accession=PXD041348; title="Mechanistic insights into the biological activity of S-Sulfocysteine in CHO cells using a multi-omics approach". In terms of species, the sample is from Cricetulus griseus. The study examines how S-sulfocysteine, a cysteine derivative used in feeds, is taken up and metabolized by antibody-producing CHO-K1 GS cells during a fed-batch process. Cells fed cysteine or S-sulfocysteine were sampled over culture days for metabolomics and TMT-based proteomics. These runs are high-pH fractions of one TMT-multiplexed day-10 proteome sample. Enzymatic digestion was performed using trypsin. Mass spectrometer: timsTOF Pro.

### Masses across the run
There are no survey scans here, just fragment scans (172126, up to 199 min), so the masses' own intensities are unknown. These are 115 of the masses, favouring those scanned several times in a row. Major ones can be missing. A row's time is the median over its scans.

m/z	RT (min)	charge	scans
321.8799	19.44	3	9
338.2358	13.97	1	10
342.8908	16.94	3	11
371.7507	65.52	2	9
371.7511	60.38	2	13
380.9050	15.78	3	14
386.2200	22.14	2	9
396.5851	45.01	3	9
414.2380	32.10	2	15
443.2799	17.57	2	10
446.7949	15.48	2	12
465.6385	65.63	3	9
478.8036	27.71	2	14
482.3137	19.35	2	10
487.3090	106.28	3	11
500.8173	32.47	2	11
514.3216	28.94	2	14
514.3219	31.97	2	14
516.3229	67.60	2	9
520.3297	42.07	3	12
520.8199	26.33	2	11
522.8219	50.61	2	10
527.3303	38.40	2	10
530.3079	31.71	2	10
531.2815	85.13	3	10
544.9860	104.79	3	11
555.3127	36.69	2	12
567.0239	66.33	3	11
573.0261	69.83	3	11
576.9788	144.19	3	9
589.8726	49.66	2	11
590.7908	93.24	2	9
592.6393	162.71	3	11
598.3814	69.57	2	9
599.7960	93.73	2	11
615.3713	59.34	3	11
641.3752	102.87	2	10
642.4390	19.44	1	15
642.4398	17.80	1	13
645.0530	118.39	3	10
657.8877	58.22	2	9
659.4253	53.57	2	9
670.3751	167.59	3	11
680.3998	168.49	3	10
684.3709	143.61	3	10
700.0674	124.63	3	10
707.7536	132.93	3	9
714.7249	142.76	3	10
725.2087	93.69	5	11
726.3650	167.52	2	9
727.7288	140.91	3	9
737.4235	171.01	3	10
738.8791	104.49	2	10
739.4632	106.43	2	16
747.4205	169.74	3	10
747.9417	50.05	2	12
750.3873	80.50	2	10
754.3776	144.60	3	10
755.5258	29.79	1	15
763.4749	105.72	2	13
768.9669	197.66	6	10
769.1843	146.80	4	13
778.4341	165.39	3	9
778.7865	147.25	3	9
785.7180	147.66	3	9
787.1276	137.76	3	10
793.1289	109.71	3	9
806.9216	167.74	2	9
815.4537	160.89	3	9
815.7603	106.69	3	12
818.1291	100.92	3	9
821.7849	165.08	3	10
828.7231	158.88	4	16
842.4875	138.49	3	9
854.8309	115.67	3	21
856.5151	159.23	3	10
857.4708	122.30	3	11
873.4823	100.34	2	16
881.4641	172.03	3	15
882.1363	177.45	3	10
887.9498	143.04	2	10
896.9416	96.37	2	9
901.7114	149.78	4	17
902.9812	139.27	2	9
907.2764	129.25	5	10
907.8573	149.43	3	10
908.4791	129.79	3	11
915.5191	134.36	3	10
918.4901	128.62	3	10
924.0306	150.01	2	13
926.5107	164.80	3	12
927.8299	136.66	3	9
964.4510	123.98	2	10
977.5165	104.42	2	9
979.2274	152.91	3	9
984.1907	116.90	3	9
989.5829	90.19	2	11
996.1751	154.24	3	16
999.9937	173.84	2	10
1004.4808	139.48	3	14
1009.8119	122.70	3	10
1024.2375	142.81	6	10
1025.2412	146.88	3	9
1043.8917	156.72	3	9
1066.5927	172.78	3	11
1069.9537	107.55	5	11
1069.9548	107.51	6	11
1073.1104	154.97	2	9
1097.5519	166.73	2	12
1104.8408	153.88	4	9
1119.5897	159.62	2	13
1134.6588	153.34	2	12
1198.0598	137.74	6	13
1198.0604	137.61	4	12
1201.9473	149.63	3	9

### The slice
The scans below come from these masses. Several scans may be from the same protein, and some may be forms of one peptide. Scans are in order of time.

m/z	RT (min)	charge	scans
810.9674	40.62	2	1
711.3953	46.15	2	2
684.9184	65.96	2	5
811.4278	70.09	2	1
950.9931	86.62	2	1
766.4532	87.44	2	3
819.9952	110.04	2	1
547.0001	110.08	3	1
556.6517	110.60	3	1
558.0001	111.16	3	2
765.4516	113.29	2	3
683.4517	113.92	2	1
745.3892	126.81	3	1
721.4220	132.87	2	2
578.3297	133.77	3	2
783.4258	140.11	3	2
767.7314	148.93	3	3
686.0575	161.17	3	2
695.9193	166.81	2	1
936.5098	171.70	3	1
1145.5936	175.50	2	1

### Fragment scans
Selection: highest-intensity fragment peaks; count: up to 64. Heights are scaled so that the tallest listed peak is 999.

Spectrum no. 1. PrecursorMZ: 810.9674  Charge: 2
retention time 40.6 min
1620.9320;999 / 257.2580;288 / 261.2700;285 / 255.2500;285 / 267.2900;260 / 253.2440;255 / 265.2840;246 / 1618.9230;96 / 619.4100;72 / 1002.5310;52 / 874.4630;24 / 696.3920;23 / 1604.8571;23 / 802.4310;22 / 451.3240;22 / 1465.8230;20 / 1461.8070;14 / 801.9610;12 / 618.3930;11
Peptide: [TMTpro]-QQGGQAQPAK[TMTpro] [fairly confident]
Fragment annotation:
parent: 1620.93
y3: 619.41
b7: 1002.53
b6: 874.46
y1: 451.32
parent-18(2+): 801.96

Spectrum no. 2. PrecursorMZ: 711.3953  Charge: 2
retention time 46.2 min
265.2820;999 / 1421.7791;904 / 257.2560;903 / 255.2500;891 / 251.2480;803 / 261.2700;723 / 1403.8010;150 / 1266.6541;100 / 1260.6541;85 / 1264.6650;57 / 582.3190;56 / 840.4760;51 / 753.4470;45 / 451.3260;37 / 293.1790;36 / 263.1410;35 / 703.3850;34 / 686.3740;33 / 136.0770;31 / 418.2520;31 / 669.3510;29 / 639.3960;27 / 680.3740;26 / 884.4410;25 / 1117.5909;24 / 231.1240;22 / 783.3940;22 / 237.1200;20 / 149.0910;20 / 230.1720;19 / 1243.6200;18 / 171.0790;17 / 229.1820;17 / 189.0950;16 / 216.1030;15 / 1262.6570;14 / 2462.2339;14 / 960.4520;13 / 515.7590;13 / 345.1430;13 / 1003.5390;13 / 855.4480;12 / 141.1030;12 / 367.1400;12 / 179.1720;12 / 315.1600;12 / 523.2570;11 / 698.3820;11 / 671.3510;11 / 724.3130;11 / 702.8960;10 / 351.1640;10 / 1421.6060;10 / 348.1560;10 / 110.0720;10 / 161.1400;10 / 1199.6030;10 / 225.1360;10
Peptide: [TMTpro]-NYSNTSK[TMTpro] [fairly confident]
Fragment annotation:
parent: 1421.78
b2: 582.32
y5: 840.48
y4: 753.45
y1: 451.33
Y immonium: 136.08
b3: 669.35
y3: 639.40
b5: 884.44
b4: 783.39
y6: 1003.54
parent-17(2+): 702.90

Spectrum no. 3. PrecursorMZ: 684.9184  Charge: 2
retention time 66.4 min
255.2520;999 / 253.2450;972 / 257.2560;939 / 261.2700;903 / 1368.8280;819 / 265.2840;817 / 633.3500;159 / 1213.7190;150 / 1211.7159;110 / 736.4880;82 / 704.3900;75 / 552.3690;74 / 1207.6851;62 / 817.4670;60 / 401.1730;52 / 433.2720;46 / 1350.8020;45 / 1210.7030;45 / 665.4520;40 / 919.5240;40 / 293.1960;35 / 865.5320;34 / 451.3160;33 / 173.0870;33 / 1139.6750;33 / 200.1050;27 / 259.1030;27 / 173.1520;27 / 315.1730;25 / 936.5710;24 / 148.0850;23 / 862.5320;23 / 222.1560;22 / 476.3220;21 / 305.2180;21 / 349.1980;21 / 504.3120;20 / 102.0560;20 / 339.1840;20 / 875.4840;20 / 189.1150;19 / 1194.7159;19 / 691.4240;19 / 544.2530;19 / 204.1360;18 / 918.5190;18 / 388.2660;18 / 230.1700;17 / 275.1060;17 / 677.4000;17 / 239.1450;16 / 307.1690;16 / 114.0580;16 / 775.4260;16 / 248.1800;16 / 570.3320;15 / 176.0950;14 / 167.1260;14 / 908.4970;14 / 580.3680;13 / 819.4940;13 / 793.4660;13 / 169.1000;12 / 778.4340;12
Peptide: [TMTpro]-QAEALTK[TMTpro] [fairly confident]
Fragment annotation:
parent: 1368.83
b3: 633.35
y4: 736.49
b4: 704.39
y2: 552.37
b5: 817.47
b1: 433.27
y3: 665.45
y5: 865.53
y1: 451.32
y6: 936.57
a2: 476.32
b2: 504.31
E immonium: 102.06
b6: 918.52

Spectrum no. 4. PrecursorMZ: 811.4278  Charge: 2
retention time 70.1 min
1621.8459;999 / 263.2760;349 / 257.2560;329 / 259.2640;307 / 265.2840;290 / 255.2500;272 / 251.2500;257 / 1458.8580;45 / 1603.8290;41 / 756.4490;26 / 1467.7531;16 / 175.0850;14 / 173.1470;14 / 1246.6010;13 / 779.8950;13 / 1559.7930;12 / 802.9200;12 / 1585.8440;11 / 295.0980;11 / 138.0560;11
Peptide: [TMTpro]-ADNTC[Carbamidomethyl]SFAK[TMTpro] [fairly confident]
Fragment annotation:
parent: 1621.85
y4: 756.45
y8: 1246.60
parent-17(2+): 802.92

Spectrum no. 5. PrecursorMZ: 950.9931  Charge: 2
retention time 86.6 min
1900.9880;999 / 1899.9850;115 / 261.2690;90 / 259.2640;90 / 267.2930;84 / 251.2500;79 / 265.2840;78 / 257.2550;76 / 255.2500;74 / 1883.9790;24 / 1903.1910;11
Peptide: [TMTpro]-LQVSSQC[Carbamidomethyl]TGLYGQR [tentative]
Fragment annotation:
parent: 1900.99

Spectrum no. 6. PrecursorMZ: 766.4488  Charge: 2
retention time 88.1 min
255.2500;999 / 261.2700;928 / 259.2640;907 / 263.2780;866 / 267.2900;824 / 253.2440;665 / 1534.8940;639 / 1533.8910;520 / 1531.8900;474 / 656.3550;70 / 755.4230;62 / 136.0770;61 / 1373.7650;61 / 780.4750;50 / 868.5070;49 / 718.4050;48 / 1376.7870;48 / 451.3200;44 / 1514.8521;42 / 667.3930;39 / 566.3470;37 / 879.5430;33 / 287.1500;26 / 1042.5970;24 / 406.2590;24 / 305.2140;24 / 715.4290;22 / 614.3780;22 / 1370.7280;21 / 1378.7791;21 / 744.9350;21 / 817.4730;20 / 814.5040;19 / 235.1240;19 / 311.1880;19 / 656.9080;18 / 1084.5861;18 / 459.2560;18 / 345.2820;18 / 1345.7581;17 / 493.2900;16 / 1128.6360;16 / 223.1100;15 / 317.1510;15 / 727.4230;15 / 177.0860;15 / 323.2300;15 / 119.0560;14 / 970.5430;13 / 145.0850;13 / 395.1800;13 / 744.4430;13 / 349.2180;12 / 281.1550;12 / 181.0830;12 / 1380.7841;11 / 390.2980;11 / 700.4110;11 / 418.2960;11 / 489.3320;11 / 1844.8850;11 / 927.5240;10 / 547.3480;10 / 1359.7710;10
Peptide: [TMTpro]-LANDVTYK[TMTpro] [fairly confident]
Fragment annotation:
parent: 1531.89
Y immonium: 136.08
b4: 718.41
y1: 451.32
tag ion: 305.21
y3: 715.43
y2: 614.38
b5: 817.47
y4: 814.50
a1: 390.30
b1: 418.30
b2: 489.33

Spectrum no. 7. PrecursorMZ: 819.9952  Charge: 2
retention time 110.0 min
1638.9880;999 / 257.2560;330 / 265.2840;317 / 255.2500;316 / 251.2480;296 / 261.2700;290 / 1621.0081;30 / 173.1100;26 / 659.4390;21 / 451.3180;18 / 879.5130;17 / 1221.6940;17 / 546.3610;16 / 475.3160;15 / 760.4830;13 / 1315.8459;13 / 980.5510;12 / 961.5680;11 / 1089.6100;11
Peptide: [TMTpro]-LGALTAEEVK[TMTpro] [fairly confident]
Fragment annotation:
parent: 1638.99
b4: 659.44
y1: 451.32
y5: 879.51
y9: 1221.69
b3: 546.36
b2: 475.32
b5: 760.48
y6: 980.55
b8: 1089.61

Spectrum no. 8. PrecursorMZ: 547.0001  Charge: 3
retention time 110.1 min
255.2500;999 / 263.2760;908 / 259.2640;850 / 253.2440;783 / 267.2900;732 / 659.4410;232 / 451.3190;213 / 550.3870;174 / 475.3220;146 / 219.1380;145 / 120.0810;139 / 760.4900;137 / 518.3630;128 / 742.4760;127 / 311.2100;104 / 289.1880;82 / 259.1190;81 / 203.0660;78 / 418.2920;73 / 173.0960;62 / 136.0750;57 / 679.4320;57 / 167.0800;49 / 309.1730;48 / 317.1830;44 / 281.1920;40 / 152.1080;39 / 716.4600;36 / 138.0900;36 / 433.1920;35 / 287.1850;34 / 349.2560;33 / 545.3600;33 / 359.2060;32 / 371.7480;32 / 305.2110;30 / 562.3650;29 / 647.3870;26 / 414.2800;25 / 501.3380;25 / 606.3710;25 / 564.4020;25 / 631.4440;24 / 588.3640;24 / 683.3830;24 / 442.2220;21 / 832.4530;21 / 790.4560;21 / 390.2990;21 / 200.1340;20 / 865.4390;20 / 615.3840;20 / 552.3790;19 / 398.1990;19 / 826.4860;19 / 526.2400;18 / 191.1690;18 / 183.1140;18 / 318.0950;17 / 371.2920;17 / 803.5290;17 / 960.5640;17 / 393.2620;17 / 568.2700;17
Same neutral mass as scan 7, in a different charge state and at about the same time. Shared peaks include that scan's b2, b4, b5 and y1.
Peptide: [TMTpro]-LGALTAEEVK[TMTpro] [confident]
Fragment annotation:
b4: 659.44
y1: 451.32
y2: 550.39
b2: 475.32
b5: 760.49
a3: 518.36
b5-18: 742.48
b1: 418.29
y3: 679.43
a4: 631.44
y4-18: 790.46
a1: 390.30
b7: 960.56

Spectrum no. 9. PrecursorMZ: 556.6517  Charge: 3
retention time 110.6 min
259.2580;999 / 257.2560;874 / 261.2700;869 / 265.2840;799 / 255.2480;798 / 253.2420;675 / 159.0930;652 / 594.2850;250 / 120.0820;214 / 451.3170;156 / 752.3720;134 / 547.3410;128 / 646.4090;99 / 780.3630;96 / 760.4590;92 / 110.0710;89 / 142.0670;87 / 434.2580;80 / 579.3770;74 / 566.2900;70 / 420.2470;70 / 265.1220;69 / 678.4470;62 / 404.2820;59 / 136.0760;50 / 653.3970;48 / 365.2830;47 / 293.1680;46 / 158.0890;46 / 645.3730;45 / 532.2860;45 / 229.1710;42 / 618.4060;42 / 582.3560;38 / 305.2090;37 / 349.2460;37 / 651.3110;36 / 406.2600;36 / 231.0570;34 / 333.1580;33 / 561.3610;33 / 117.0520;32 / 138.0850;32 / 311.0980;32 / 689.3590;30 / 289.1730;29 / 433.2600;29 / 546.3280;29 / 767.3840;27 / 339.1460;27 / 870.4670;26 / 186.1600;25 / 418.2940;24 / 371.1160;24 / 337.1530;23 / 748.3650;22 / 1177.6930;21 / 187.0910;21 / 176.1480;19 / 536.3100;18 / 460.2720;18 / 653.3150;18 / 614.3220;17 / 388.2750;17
Peptide: [TMTpro]-EC[Carbamidomethyl]WPLVQK[TMTpro] [confident]
Fragment annotation:
W immonium: 159.09
b2: 594.29
y1: 451.32
a3: 752.37
b3: 780.36
b1: 434.26
y2: 579.38
a2: 566.29
y3: 678.45
a1: 406.26

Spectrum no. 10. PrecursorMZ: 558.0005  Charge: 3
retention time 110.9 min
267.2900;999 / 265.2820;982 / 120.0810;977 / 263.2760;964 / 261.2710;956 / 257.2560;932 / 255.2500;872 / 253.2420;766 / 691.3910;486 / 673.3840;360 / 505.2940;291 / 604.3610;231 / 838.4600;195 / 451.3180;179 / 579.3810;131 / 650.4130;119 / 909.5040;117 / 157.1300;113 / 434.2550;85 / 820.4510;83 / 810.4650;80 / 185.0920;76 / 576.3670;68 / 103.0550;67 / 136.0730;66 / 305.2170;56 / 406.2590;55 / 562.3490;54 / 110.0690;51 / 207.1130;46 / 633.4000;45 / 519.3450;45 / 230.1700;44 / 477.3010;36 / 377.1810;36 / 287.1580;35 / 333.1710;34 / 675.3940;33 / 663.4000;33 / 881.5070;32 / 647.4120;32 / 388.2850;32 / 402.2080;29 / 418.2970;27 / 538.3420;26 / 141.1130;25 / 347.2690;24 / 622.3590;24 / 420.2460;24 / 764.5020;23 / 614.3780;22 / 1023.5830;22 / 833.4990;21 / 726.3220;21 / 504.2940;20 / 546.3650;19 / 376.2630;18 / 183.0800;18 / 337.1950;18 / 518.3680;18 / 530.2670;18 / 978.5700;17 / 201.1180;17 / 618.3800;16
Peptide: [TMTpro]-EAVSFALAQK[TMTpro] [confident]
Fragment annotation:
F immonium: 120.08
b4: 691.39
b4-18: 673.38
b2: 505.29
b3: 604.36
b5: 838.46
y1: 451.32
y2: 579.38
y3: 650.41
b6: 909.50
b1: 434.26
b5-18: 820.45
a5: 810.47
a3: 576.37
a1: 406.26
y2-17: 562.35
a2: 477.30
a4: 663.40
a6: 881.51

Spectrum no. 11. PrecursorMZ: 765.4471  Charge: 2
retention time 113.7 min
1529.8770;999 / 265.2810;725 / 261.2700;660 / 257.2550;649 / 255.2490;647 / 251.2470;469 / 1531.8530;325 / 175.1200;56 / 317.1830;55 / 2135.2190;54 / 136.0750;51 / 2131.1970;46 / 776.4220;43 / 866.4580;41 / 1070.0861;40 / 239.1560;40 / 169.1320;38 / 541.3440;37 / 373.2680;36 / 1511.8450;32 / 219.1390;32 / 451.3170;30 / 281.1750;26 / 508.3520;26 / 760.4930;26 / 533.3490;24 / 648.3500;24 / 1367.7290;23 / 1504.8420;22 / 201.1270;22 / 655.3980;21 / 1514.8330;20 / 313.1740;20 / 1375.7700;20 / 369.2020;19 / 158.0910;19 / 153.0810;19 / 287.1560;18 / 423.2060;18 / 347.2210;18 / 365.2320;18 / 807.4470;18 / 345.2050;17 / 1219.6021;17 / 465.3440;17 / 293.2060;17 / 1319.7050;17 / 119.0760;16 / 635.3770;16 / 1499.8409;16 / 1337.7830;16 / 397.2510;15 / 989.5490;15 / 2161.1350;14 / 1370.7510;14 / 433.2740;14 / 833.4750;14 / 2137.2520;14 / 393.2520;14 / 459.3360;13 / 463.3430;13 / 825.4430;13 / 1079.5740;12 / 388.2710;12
Peptide: [TMTpro]-DIDQVFGK[TMTpro] [tentative]
Fragment annotation:
parent: 1529.88
b4: 776.42
y1: 451.32
b3: 648.35
y3: 655.40
b7: 1079.57

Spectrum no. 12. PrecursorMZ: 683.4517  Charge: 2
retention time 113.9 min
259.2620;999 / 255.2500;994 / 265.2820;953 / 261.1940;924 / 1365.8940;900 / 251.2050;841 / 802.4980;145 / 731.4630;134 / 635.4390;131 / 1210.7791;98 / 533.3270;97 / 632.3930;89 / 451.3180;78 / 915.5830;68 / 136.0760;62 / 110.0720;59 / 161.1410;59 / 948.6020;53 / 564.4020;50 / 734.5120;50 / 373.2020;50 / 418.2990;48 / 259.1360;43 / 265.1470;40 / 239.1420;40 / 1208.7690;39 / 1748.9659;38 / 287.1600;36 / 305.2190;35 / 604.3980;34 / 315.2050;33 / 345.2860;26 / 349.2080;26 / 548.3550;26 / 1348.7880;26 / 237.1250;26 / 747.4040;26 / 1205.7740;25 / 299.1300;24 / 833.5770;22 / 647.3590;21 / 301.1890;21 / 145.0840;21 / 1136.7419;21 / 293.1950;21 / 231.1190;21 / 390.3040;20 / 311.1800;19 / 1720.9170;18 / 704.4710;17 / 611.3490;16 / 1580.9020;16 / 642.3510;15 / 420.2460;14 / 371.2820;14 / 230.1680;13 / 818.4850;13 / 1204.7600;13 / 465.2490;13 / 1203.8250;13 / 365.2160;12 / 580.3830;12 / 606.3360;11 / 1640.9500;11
Peptide: [TMTpro]-IDVVAIK[TMTpro] [fairly confident]
Fragment annotation:
parent: 1365.89
b5: 802.50
b4: 731.46
y3: 635.44
b2: 533.33
b3: 632.39
y1: 451.32
b6: 915.58
y6: 948.60
y2: 564.40
y4: 734.51
b1: 418.30
a3: 604.40
y5: 833.58
a1: 390.30

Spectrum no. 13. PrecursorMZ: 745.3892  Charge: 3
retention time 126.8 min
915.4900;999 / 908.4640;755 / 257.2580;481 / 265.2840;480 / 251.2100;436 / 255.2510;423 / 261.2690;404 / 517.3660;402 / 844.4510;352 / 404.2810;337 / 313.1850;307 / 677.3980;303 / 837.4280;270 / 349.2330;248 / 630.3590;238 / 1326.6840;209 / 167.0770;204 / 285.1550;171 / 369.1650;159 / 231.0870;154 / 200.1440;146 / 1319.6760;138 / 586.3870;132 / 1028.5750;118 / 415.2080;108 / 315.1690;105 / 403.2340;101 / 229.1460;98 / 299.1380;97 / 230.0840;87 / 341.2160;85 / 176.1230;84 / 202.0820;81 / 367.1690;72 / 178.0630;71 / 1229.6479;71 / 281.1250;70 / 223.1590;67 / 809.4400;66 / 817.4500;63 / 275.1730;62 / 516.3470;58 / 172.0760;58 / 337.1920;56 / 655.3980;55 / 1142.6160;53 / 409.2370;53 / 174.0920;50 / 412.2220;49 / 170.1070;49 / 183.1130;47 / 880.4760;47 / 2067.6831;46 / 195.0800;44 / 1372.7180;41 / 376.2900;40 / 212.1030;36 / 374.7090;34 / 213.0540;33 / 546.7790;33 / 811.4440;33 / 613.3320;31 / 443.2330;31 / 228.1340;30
Peptide: [TMTpro]-VLC[Carbamidomethyl]C[Carbamidomethyl]APSNIAVDNLVER [confident]
Fragment annotation:
y8: 915.49
b5: 908.46
b2: 517.37
y7: 844.45
b1: 404.28
b3: 677.40
b4: 837.43
y5: 630.36
b9: 1319.68
y9: 1028.58
int(SNI): 315.17
y3: 403.23
int(SN): 202.08
y11: 1229.65
y10: 1142.62
int(PSNI): 412.22
a5: 880.48
a1: 376.29
y5-17: 613.33
int(NI): 228.13

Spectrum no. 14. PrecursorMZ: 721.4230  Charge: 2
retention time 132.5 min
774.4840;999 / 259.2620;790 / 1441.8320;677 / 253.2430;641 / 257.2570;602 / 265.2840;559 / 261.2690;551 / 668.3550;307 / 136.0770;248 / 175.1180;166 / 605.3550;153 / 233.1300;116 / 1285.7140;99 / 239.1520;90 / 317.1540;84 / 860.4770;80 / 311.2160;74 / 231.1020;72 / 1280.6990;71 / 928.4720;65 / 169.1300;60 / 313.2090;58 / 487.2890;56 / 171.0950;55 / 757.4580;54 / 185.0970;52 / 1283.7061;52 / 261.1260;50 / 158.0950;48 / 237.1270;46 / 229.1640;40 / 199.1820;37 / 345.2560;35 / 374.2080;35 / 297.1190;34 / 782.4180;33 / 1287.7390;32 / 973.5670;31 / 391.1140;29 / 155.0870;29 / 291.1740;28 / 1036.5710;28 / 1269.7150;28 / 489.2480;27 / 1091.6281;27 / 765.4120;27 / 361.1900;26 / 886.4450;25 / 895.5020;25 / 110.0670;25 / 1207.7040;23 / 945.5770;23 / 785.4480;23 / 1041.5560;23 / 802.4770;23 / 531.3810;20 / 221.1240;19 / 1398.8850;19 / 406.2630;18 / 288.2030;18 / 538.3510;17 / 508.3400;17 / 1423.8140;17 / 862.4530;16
Peptide: [TMTpro]-TFDPYIIIR [confident]
Fragment annotation:
y6: 774.48
parent: 1441.83
b3: 668.36
Y immonium: 136.08
y1: 175.12
b5: 928.47
int(PYII): 487.29
y6-17: 757.46
y1-17: 158.10
int(PYI): 374.21
y8: 1036.57
b4: 765.41
b6: 1041.56
b1: 406.26
y2: 288.20

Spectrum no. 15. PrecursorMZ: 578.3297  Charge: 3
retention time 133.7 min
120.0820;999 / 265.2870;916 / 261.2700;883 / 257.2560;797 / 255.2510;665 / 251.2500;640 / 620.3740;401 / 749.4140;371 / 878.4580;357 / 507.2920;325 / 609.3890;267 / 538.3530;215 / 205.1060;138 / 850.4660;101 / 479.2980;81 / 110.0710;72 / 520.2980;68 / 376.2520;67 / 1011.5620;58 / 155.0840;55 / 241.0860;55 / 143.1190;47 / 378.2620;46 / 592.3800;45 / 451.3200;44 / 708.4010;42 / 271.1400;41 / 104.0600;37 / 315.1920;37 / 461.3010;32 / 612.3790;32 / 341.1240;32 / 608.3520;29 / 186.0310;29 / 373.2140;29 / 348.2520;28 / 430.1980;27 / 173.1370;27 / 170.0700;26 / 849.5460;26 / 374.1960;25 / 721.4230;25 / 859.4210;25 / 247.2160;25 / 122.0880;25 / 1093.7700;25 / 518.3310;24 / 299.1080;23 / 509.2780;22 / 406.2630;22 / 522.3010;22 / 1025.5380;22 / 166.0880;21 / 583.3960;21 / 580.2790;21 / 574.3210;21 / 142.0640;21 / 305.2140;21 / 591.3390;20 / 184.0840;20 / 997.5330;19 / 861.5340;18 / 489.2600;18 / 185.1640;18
Peptide: [TMTpro]-AMIEEFVASK[TMTpro] [confident]
Fragment annotation:
F immonium: 120.08
b3: 620.37
b4: 749.41
b5: 878.46
b2: 507.29
y3: 609.39
y2: 538.35
a5: 850.47
a2: 479.30
b1: 376.25
a3: 592.38
y1: 451.32
a1: 348.25
a4: 721.42
b6: 1025.54
tag ion: 305.21
a6: 997.53

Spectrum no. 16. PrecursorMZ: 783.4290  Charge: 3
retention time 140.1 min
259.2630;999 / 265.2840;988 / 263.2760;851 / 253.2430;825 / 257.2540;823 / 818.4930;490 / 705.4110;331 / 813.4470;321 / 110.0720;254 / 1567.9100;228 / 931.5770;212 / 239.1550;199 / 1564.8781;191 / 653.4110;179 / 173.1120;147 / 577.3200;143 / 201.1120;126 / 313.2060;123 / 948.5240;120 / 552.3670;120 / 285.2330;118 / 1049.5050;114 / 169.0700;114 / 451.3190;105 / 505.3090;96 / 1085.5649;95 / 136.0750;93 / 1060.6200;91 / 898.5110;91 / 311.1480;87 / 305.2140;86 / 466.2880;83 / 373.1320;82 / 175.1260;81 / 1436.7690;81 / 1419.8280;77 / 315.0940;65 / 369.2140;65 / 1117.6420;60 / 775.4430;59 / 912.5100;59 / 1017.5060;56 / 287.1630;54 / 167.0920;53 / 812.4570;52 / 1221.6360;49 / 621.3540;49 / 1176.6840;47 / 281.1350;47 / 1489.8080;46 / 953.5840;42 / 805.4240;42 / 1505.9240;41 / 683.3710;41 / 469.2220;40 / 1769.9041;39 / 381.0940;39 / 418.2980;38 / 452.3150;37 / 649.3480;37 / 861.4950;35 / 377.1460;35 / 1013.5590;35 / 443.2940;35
Peptide: [TMTpro]-ATLDLIEGSMTVC[Carbamidomethyl]TTK[TMTpro] [confident]
Fragment annotation:
b5: 818.49
b4: 705.41
y4: 813.45
b6: 931.58
y3: 653.41
y2: 552.37
y1: 451.32
b7: 1060.62
tag ion: 305.21
b11: 1436.77
b8: 1117.64
y5: 912.51
y6: 1013.56

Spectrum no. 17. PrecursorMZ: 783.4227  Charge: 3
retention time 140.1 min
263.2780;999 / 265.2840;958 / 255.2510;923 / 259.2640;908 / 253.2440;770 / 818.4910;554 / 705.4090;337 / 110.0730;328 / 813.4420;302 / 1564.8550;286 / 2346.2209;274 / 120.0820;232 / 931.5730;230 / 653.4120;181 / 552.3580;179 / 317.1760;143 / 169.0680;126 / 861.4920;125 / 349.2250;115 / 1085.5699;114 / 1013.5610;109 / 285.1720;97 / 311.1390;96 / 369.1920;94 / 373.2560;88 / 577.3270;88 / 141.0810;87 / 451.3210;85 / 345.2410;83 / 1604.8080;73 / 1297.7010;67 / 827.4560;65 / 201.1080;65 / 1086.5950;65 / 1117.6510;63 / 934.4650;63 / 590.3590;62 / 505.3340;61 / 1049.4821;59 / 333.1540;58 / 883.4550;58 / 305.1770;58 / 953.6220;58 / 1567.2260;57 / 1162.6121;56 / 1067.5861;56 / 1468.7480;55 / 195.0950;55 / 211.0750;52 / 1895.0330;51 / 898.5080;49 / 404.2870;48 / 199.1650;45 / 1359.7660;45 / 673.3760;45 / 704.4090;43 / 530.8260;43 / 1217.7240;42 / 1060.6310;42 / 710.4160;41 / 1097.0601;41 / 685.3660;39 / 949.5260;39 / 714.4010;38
The same precursor as scan 16 and at about the same time. The peaks in common include that scan's b6, b7, b8, y1, y2, y3, y4 and y6.
Peptide: [TMTpro]-ATLDLIEGSMTVC[Carbamidomethyl]TTK[TMTpro] [confident]
Fragment annotation:
b5: 818.49
b4: 705.41
y4: 813.44
b6: 931.57
y3: 653.41
y2: 552.36
y6: 1013.56
y1: 451.32
b8: 1117.65
b7: 1060.63

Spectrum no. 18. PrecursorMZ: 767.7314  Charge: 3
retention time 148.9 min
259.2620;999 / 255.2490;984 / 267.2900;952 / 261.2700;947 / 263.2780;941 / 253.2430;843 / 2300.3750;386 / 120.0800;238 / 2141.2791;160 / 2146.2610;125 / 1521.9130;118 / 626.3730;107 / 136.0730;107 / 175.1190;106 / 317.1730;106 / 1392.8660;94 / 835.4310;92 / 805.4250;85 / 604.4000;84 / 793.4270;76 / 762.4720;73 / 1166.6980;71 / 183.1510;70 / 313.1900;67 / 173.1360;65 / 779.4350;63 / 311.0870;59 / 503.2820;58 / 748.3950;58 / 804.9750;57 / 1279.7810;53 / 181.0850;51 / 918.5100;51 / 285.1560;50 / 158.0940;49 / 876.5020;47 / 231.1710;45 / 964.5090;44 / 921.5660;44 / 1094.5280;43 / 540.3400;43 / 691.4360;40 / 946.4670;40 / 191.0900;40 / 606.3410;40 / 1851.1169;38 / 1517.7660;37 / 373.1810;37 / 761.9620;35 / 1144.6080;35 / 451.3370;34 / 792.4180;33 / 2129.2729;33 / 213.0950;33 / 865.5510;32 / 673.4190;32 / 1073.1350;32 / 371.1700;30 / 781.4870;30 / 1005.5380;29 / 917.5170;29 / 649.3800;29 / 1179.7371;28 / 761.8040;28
Peptide: [TMTpro]-SVLSANETTMQSMESLLR [fairly confident]
Fragment annotation:
y1: 175.12
y7: 835.43
b3: 604.40
b5: 762.47
y6: 748.40
y1-17: 158.09
b6: 876.50
y9: 1094.53
b4: 691.44
y8-17: 946.47
b4-18: 673.42
b7: 1005.54

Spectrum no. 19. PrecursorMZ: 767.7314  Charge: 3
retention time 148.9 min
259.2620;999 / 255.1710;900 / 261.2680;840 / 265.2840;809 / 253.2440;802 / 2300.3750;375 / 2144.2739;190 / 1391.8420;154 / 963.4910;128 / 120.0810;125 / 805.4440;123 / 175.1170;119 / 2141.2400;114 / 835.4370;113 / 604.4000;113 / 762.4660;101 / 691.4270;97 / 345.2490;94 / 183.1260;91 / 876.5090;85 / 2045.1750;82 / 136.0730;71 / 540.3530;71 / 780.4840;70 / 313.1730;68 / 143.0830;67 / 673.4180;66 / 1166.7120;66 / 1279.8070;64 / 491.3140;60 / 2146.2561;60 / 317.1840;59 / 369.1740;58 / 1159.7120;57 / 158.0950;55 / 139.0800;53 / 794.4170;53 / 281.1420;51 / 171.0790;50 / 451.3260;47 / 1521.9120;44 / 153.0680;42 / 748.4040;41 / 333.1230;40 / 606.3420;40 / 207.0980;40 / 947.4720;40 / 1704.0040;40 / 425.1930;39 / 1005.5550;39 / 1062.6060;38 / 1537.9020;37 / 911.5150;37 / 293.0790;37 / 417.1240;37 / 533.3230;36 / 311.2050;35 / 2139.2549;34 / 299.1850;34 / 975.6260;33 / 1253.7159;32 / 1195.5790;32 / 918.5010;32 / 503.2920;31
Same precursor as scan 18 and at about the same time. Recurring here: scan 18's b3, b4, b5, b6, b7, y1, y6 and y7.
Peptide: [TMTpro]-SVLSANETTMQSMESLLR [fairly confident]
Fragment annotation:
y8: 963.49
y1: 175.12
y7: 835.44
b3: 604.40
b5: 762.47
b4: 691.43
b6: 876.51
b4-18: 673.42
b2: 491.31
y1-17: 158.10
y6: 748.40
b7: 1005.56
y10: 1195.58

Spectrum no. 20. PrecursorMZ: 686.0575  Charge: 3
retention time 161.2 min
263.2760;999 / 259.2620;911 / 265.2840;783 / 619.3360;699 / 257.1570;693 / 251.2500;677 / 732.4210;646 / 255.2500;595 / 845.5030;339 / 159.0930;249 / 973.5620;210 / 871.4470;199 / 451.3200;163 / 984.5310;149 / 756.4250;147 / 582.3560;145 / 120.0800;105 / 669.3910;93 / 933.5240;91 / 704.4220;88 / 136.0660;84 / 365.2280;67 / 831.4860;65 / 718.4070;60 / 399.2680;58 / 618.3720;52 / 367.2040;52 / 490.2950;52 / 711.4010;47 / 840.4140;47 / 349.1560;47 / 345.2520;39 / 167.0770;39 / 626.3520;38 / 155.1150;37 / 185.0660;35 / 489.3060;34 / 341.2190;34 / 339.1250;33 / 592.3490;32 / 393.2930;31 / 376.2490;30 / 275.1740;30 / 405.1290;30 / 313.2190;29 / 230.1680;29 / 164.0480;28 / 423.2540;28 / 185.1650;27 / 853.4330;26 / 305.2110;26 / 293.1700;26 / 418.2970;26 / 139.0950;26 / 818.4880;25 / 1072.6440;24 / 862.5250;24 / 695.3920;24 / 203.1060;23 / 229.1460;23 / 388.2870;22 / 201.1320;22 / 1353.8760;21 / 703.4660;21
Peptide: [TMTpro]-ANELLQVIDSSMK[TMTpro] [confident]
Fragment annotation:
b3: 619.34
b4: 732.42
b5: 845.50
b6: 973.56
y5: 871.45
y1: 451.32
y6: 984.53
y4: 756.43
y2: 582.36
y3: 669.39
a4: 704.42
b2: 490.30
int(LQV): 341.22
b1: 376.25
y5-18: 853.43
b7: 1072.64

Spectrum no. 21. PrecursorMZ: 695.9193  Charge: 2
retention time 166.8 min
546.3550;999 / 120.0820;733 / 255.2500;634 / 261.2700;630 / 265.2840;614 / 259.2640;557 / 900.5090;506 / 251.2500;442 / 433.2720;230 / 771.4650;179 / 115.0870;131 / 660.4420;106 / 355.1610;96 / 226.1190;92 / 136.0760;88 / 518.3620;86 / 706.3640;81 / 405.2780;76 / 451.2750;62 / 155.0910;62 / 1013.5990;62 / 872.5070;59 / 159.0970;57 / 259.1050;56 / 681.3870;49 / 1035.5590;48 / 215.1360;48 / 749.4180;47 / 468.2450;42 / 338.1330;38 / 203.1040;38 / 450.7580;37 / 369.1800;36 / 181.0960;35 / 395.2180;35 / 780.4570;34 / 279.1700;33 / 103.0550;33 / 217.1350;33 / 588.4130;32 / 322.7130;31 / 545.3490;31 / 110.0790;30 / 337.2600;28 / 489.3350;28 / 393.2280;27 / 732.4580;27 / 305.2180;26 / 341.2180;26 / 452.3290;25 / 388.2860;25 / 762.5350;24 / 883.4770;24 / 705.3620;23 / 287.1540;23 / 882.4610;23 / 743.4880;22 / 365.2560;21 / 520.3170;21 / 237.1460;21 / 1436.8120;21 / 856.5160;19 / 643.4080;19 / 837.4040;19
Peptide: [TMTpro]-QLPQEIVFL [confident]
Fragment annotation:
b2: 546.36
F immonium: 120.08
b5: 900.51
b1: 433.27
b4: 771.47
int(PQE): 355.16
a2: 518.36
a1: 405.28
b6: 1013.60
int(LPQE): 468.25
y2: 279.17
b5-17: 883.48
b3: 643.41

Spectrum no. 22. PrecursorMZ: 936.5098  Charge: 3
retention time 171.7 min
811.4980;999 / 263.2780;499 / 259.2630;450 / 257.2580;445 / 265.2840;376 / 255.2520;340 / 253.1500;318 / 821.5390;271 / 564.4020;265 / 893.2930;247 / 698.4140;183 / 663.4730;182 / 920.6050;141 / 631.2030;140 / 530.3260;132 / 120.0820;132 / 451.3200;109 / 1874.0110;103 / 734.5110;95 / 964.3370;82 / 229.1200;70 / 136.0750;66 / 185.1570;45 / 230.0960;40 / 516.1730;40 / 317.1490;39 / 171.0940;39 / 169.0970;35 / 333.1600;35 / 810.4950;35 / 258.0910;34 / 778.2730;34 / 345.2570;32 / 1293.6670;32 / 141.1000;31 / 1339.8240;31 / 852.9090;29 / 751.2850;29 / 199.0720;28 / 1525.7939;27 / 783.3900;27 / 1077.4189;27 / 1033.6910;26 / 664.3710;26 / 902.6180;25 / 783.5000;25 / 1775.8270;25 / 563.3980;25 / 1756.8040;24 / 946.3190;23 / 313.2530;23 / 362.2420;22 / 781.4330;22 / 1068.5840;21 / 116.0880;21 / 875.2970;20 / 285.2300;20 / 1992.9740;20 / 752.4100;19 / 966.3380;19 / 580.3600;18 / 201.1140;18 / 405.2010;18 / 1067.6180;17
Peptide: [TMTpro]-GPAPALPC[Carbamidomethyl]EEDFDALVSAVIK[TMTpro] [confident]
Fragment annotation:
b6: 811.50
y5: 821.54
y2: 564.40
b5: 698.41
y3: 663.47
y6: 920.61
int(PC[Carbamidomethyl]EED): 631.20
b3: 530.33
F immonium: 120.08
y1: 451.32
y4: 734.51
int(PC[Carbamidomethyl]EE): 516.17
int(PC[Carbamidomethyl]EEDF): 778.27
y7: 1033.69
a6: 783.50
b14-18: 1756.80
b8: 1068.58

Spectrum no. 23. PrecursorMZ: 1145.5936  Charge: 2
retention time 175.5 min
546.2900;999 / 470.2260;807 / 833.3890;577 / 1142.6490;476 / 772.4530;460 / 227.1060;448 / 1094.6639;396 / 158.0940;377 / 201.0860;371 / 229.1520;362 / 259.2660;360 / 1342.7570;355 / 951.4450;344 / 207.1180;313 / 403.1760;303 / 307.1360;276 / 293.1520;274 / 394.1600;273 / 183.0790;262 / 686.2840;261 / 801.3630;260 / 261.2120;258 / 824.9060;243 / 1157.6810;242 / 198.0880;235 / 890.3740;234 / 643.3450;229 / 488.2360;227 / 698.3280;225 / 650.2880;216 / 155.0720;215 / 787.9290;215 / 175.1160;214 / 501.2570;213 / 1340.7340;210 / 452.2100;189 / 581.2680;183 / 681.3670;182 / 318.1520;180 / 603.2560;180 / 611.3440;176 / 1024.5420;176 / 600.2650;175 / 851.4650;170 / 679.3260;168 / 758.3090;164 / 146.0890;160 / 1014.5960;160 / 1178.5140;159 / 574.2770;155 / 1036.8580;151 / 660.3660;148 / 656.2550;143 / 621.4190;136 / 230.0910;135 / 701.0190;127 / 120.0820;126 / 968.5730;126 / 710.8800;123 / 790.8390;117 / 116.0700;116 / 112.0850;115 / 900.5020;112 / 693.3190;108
Peptide: [Acetyl]-ASSTVESFVAQQLQLLELER [fairly confident]
Fragment annotation:
y4: 546.29
b5-18: 470.23
y6: 772.45
y1-17: 158.09
b2: 201.09
b2-18: 183.08
b5: 488.24
y1: 175.12
y11: 1340.73
F immonium: 120.08
R-17 immonium: 112.09
y7: 900.50

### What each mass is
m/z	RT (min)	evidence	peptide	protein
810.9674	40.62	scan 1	[TMTpro]-QQGGQAQPAK[TMTpro]	Ighmbp2
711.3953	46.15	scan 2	[TMTpro]-NYSNTSK[TMTpro]	Anapc4
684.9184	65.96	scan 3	[TMTpro]-QAEALTK[TMTpro]	Krr1
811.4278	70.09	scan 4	[TMTpro]-ADNTC[Carbamidomethyl]SFAK[TMTpro]	Ighmbp2
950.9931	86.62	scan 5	[TMTpro]-LQVSSQC[Carbamidomethyl]TGLYGQR (uncertain)	Ighmbp2, if the peptide is right
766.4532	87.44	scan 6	[TMTpro]-LANDVTYK[TMTpro]	Ighmbp2
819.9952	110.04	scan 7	[TMTpro]-LGALTAEEVK[TMTpro]	Krr1
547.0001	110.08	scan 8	[TMTpro]-LGALTAEEVK[TMTpro]	Krr1
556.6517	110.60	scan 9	[TMTpro]-EC[Carbamidomethyl]WPLVQK[TMTpro]	Krr1
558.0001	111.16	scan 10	[TMTpro]-EAVSFALAQK[TMTpro]	Ighmbp2
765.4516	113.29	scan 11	[TMTpro]-DIDQVFGK[TMTpro] (uncertain)	Ighmbp2, if the peptide is right
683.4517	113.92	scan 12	[TMTpro]-IDVVAIK[TMTpro]	Krr1
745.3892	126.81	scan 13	[TMTpro]-VLC[Carbamidomethyl]C[Carbamidomethyl]APSNIAVDNLVER	Ighmbp2
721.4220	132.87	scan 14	[TMTpro]-TFDPYIIIR	Krr1
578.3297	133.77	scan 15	[TMTpro]-AMIEEFVASK[TMTpro]	Ighmbp2
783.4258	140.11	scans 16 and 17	[TMTpro]-ATLDLIEGSMTVC[Carbamidomethyl]TTK[TMTpro]	Krr1
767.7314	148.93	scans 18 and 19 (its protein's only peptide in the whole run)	[TMTpro]-SVLSANETTMQSMESLLR	Phosphodiesterase 4D interacting protein (myomegalin) (A0A8C2MZ62) (rests on one peptide)
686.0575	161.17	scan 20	[TMTpro]-ANELLQVIDSSMK[TMTpro]	Anapc4
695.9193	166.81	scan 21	[TMTpro]-QLPQEIVFL	Anapc4
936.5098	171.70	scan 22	[TMTpro]-GPAPALPC[Carbamidomethyl]EEDFDALVSAVIK[TMTpro]	Ighmbp2
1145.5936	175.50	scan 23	[Acetyl]-ASSTVESFVAQQLQLLELER	Ighmbp2

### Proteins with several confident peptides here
- Scans 1, 4, 6, 10, 13, 15, 22 and 23: 8 peptides of DNA-binding protein SMUBP-2 (Ighmbp2, G3IEZ7). These scans cover residues 2-21, 138-145, 197-206, 237-253, 725-734, 832-841 and 864-893 of its 987 residues. Scans 5 and 11 may belong here too.
- Scans 2, 20 and 21: 3 peptides of Anaphase-promoting complex subunit 4 (Anapc4, A0A061IP22). These scans cover residues 18-26, 148-154 and 400-412 of its 821 residues.
- Scans 3, 7, 8, 9, 12, 14, 16 and 17: 6 peptides of KRR1 small subunit processome component (Krr1, A0A8C2QDP6). These scans cover residues 74-81, 90-105, 107-115, 306-312, 341-347 and 358-367 of its 381 residues.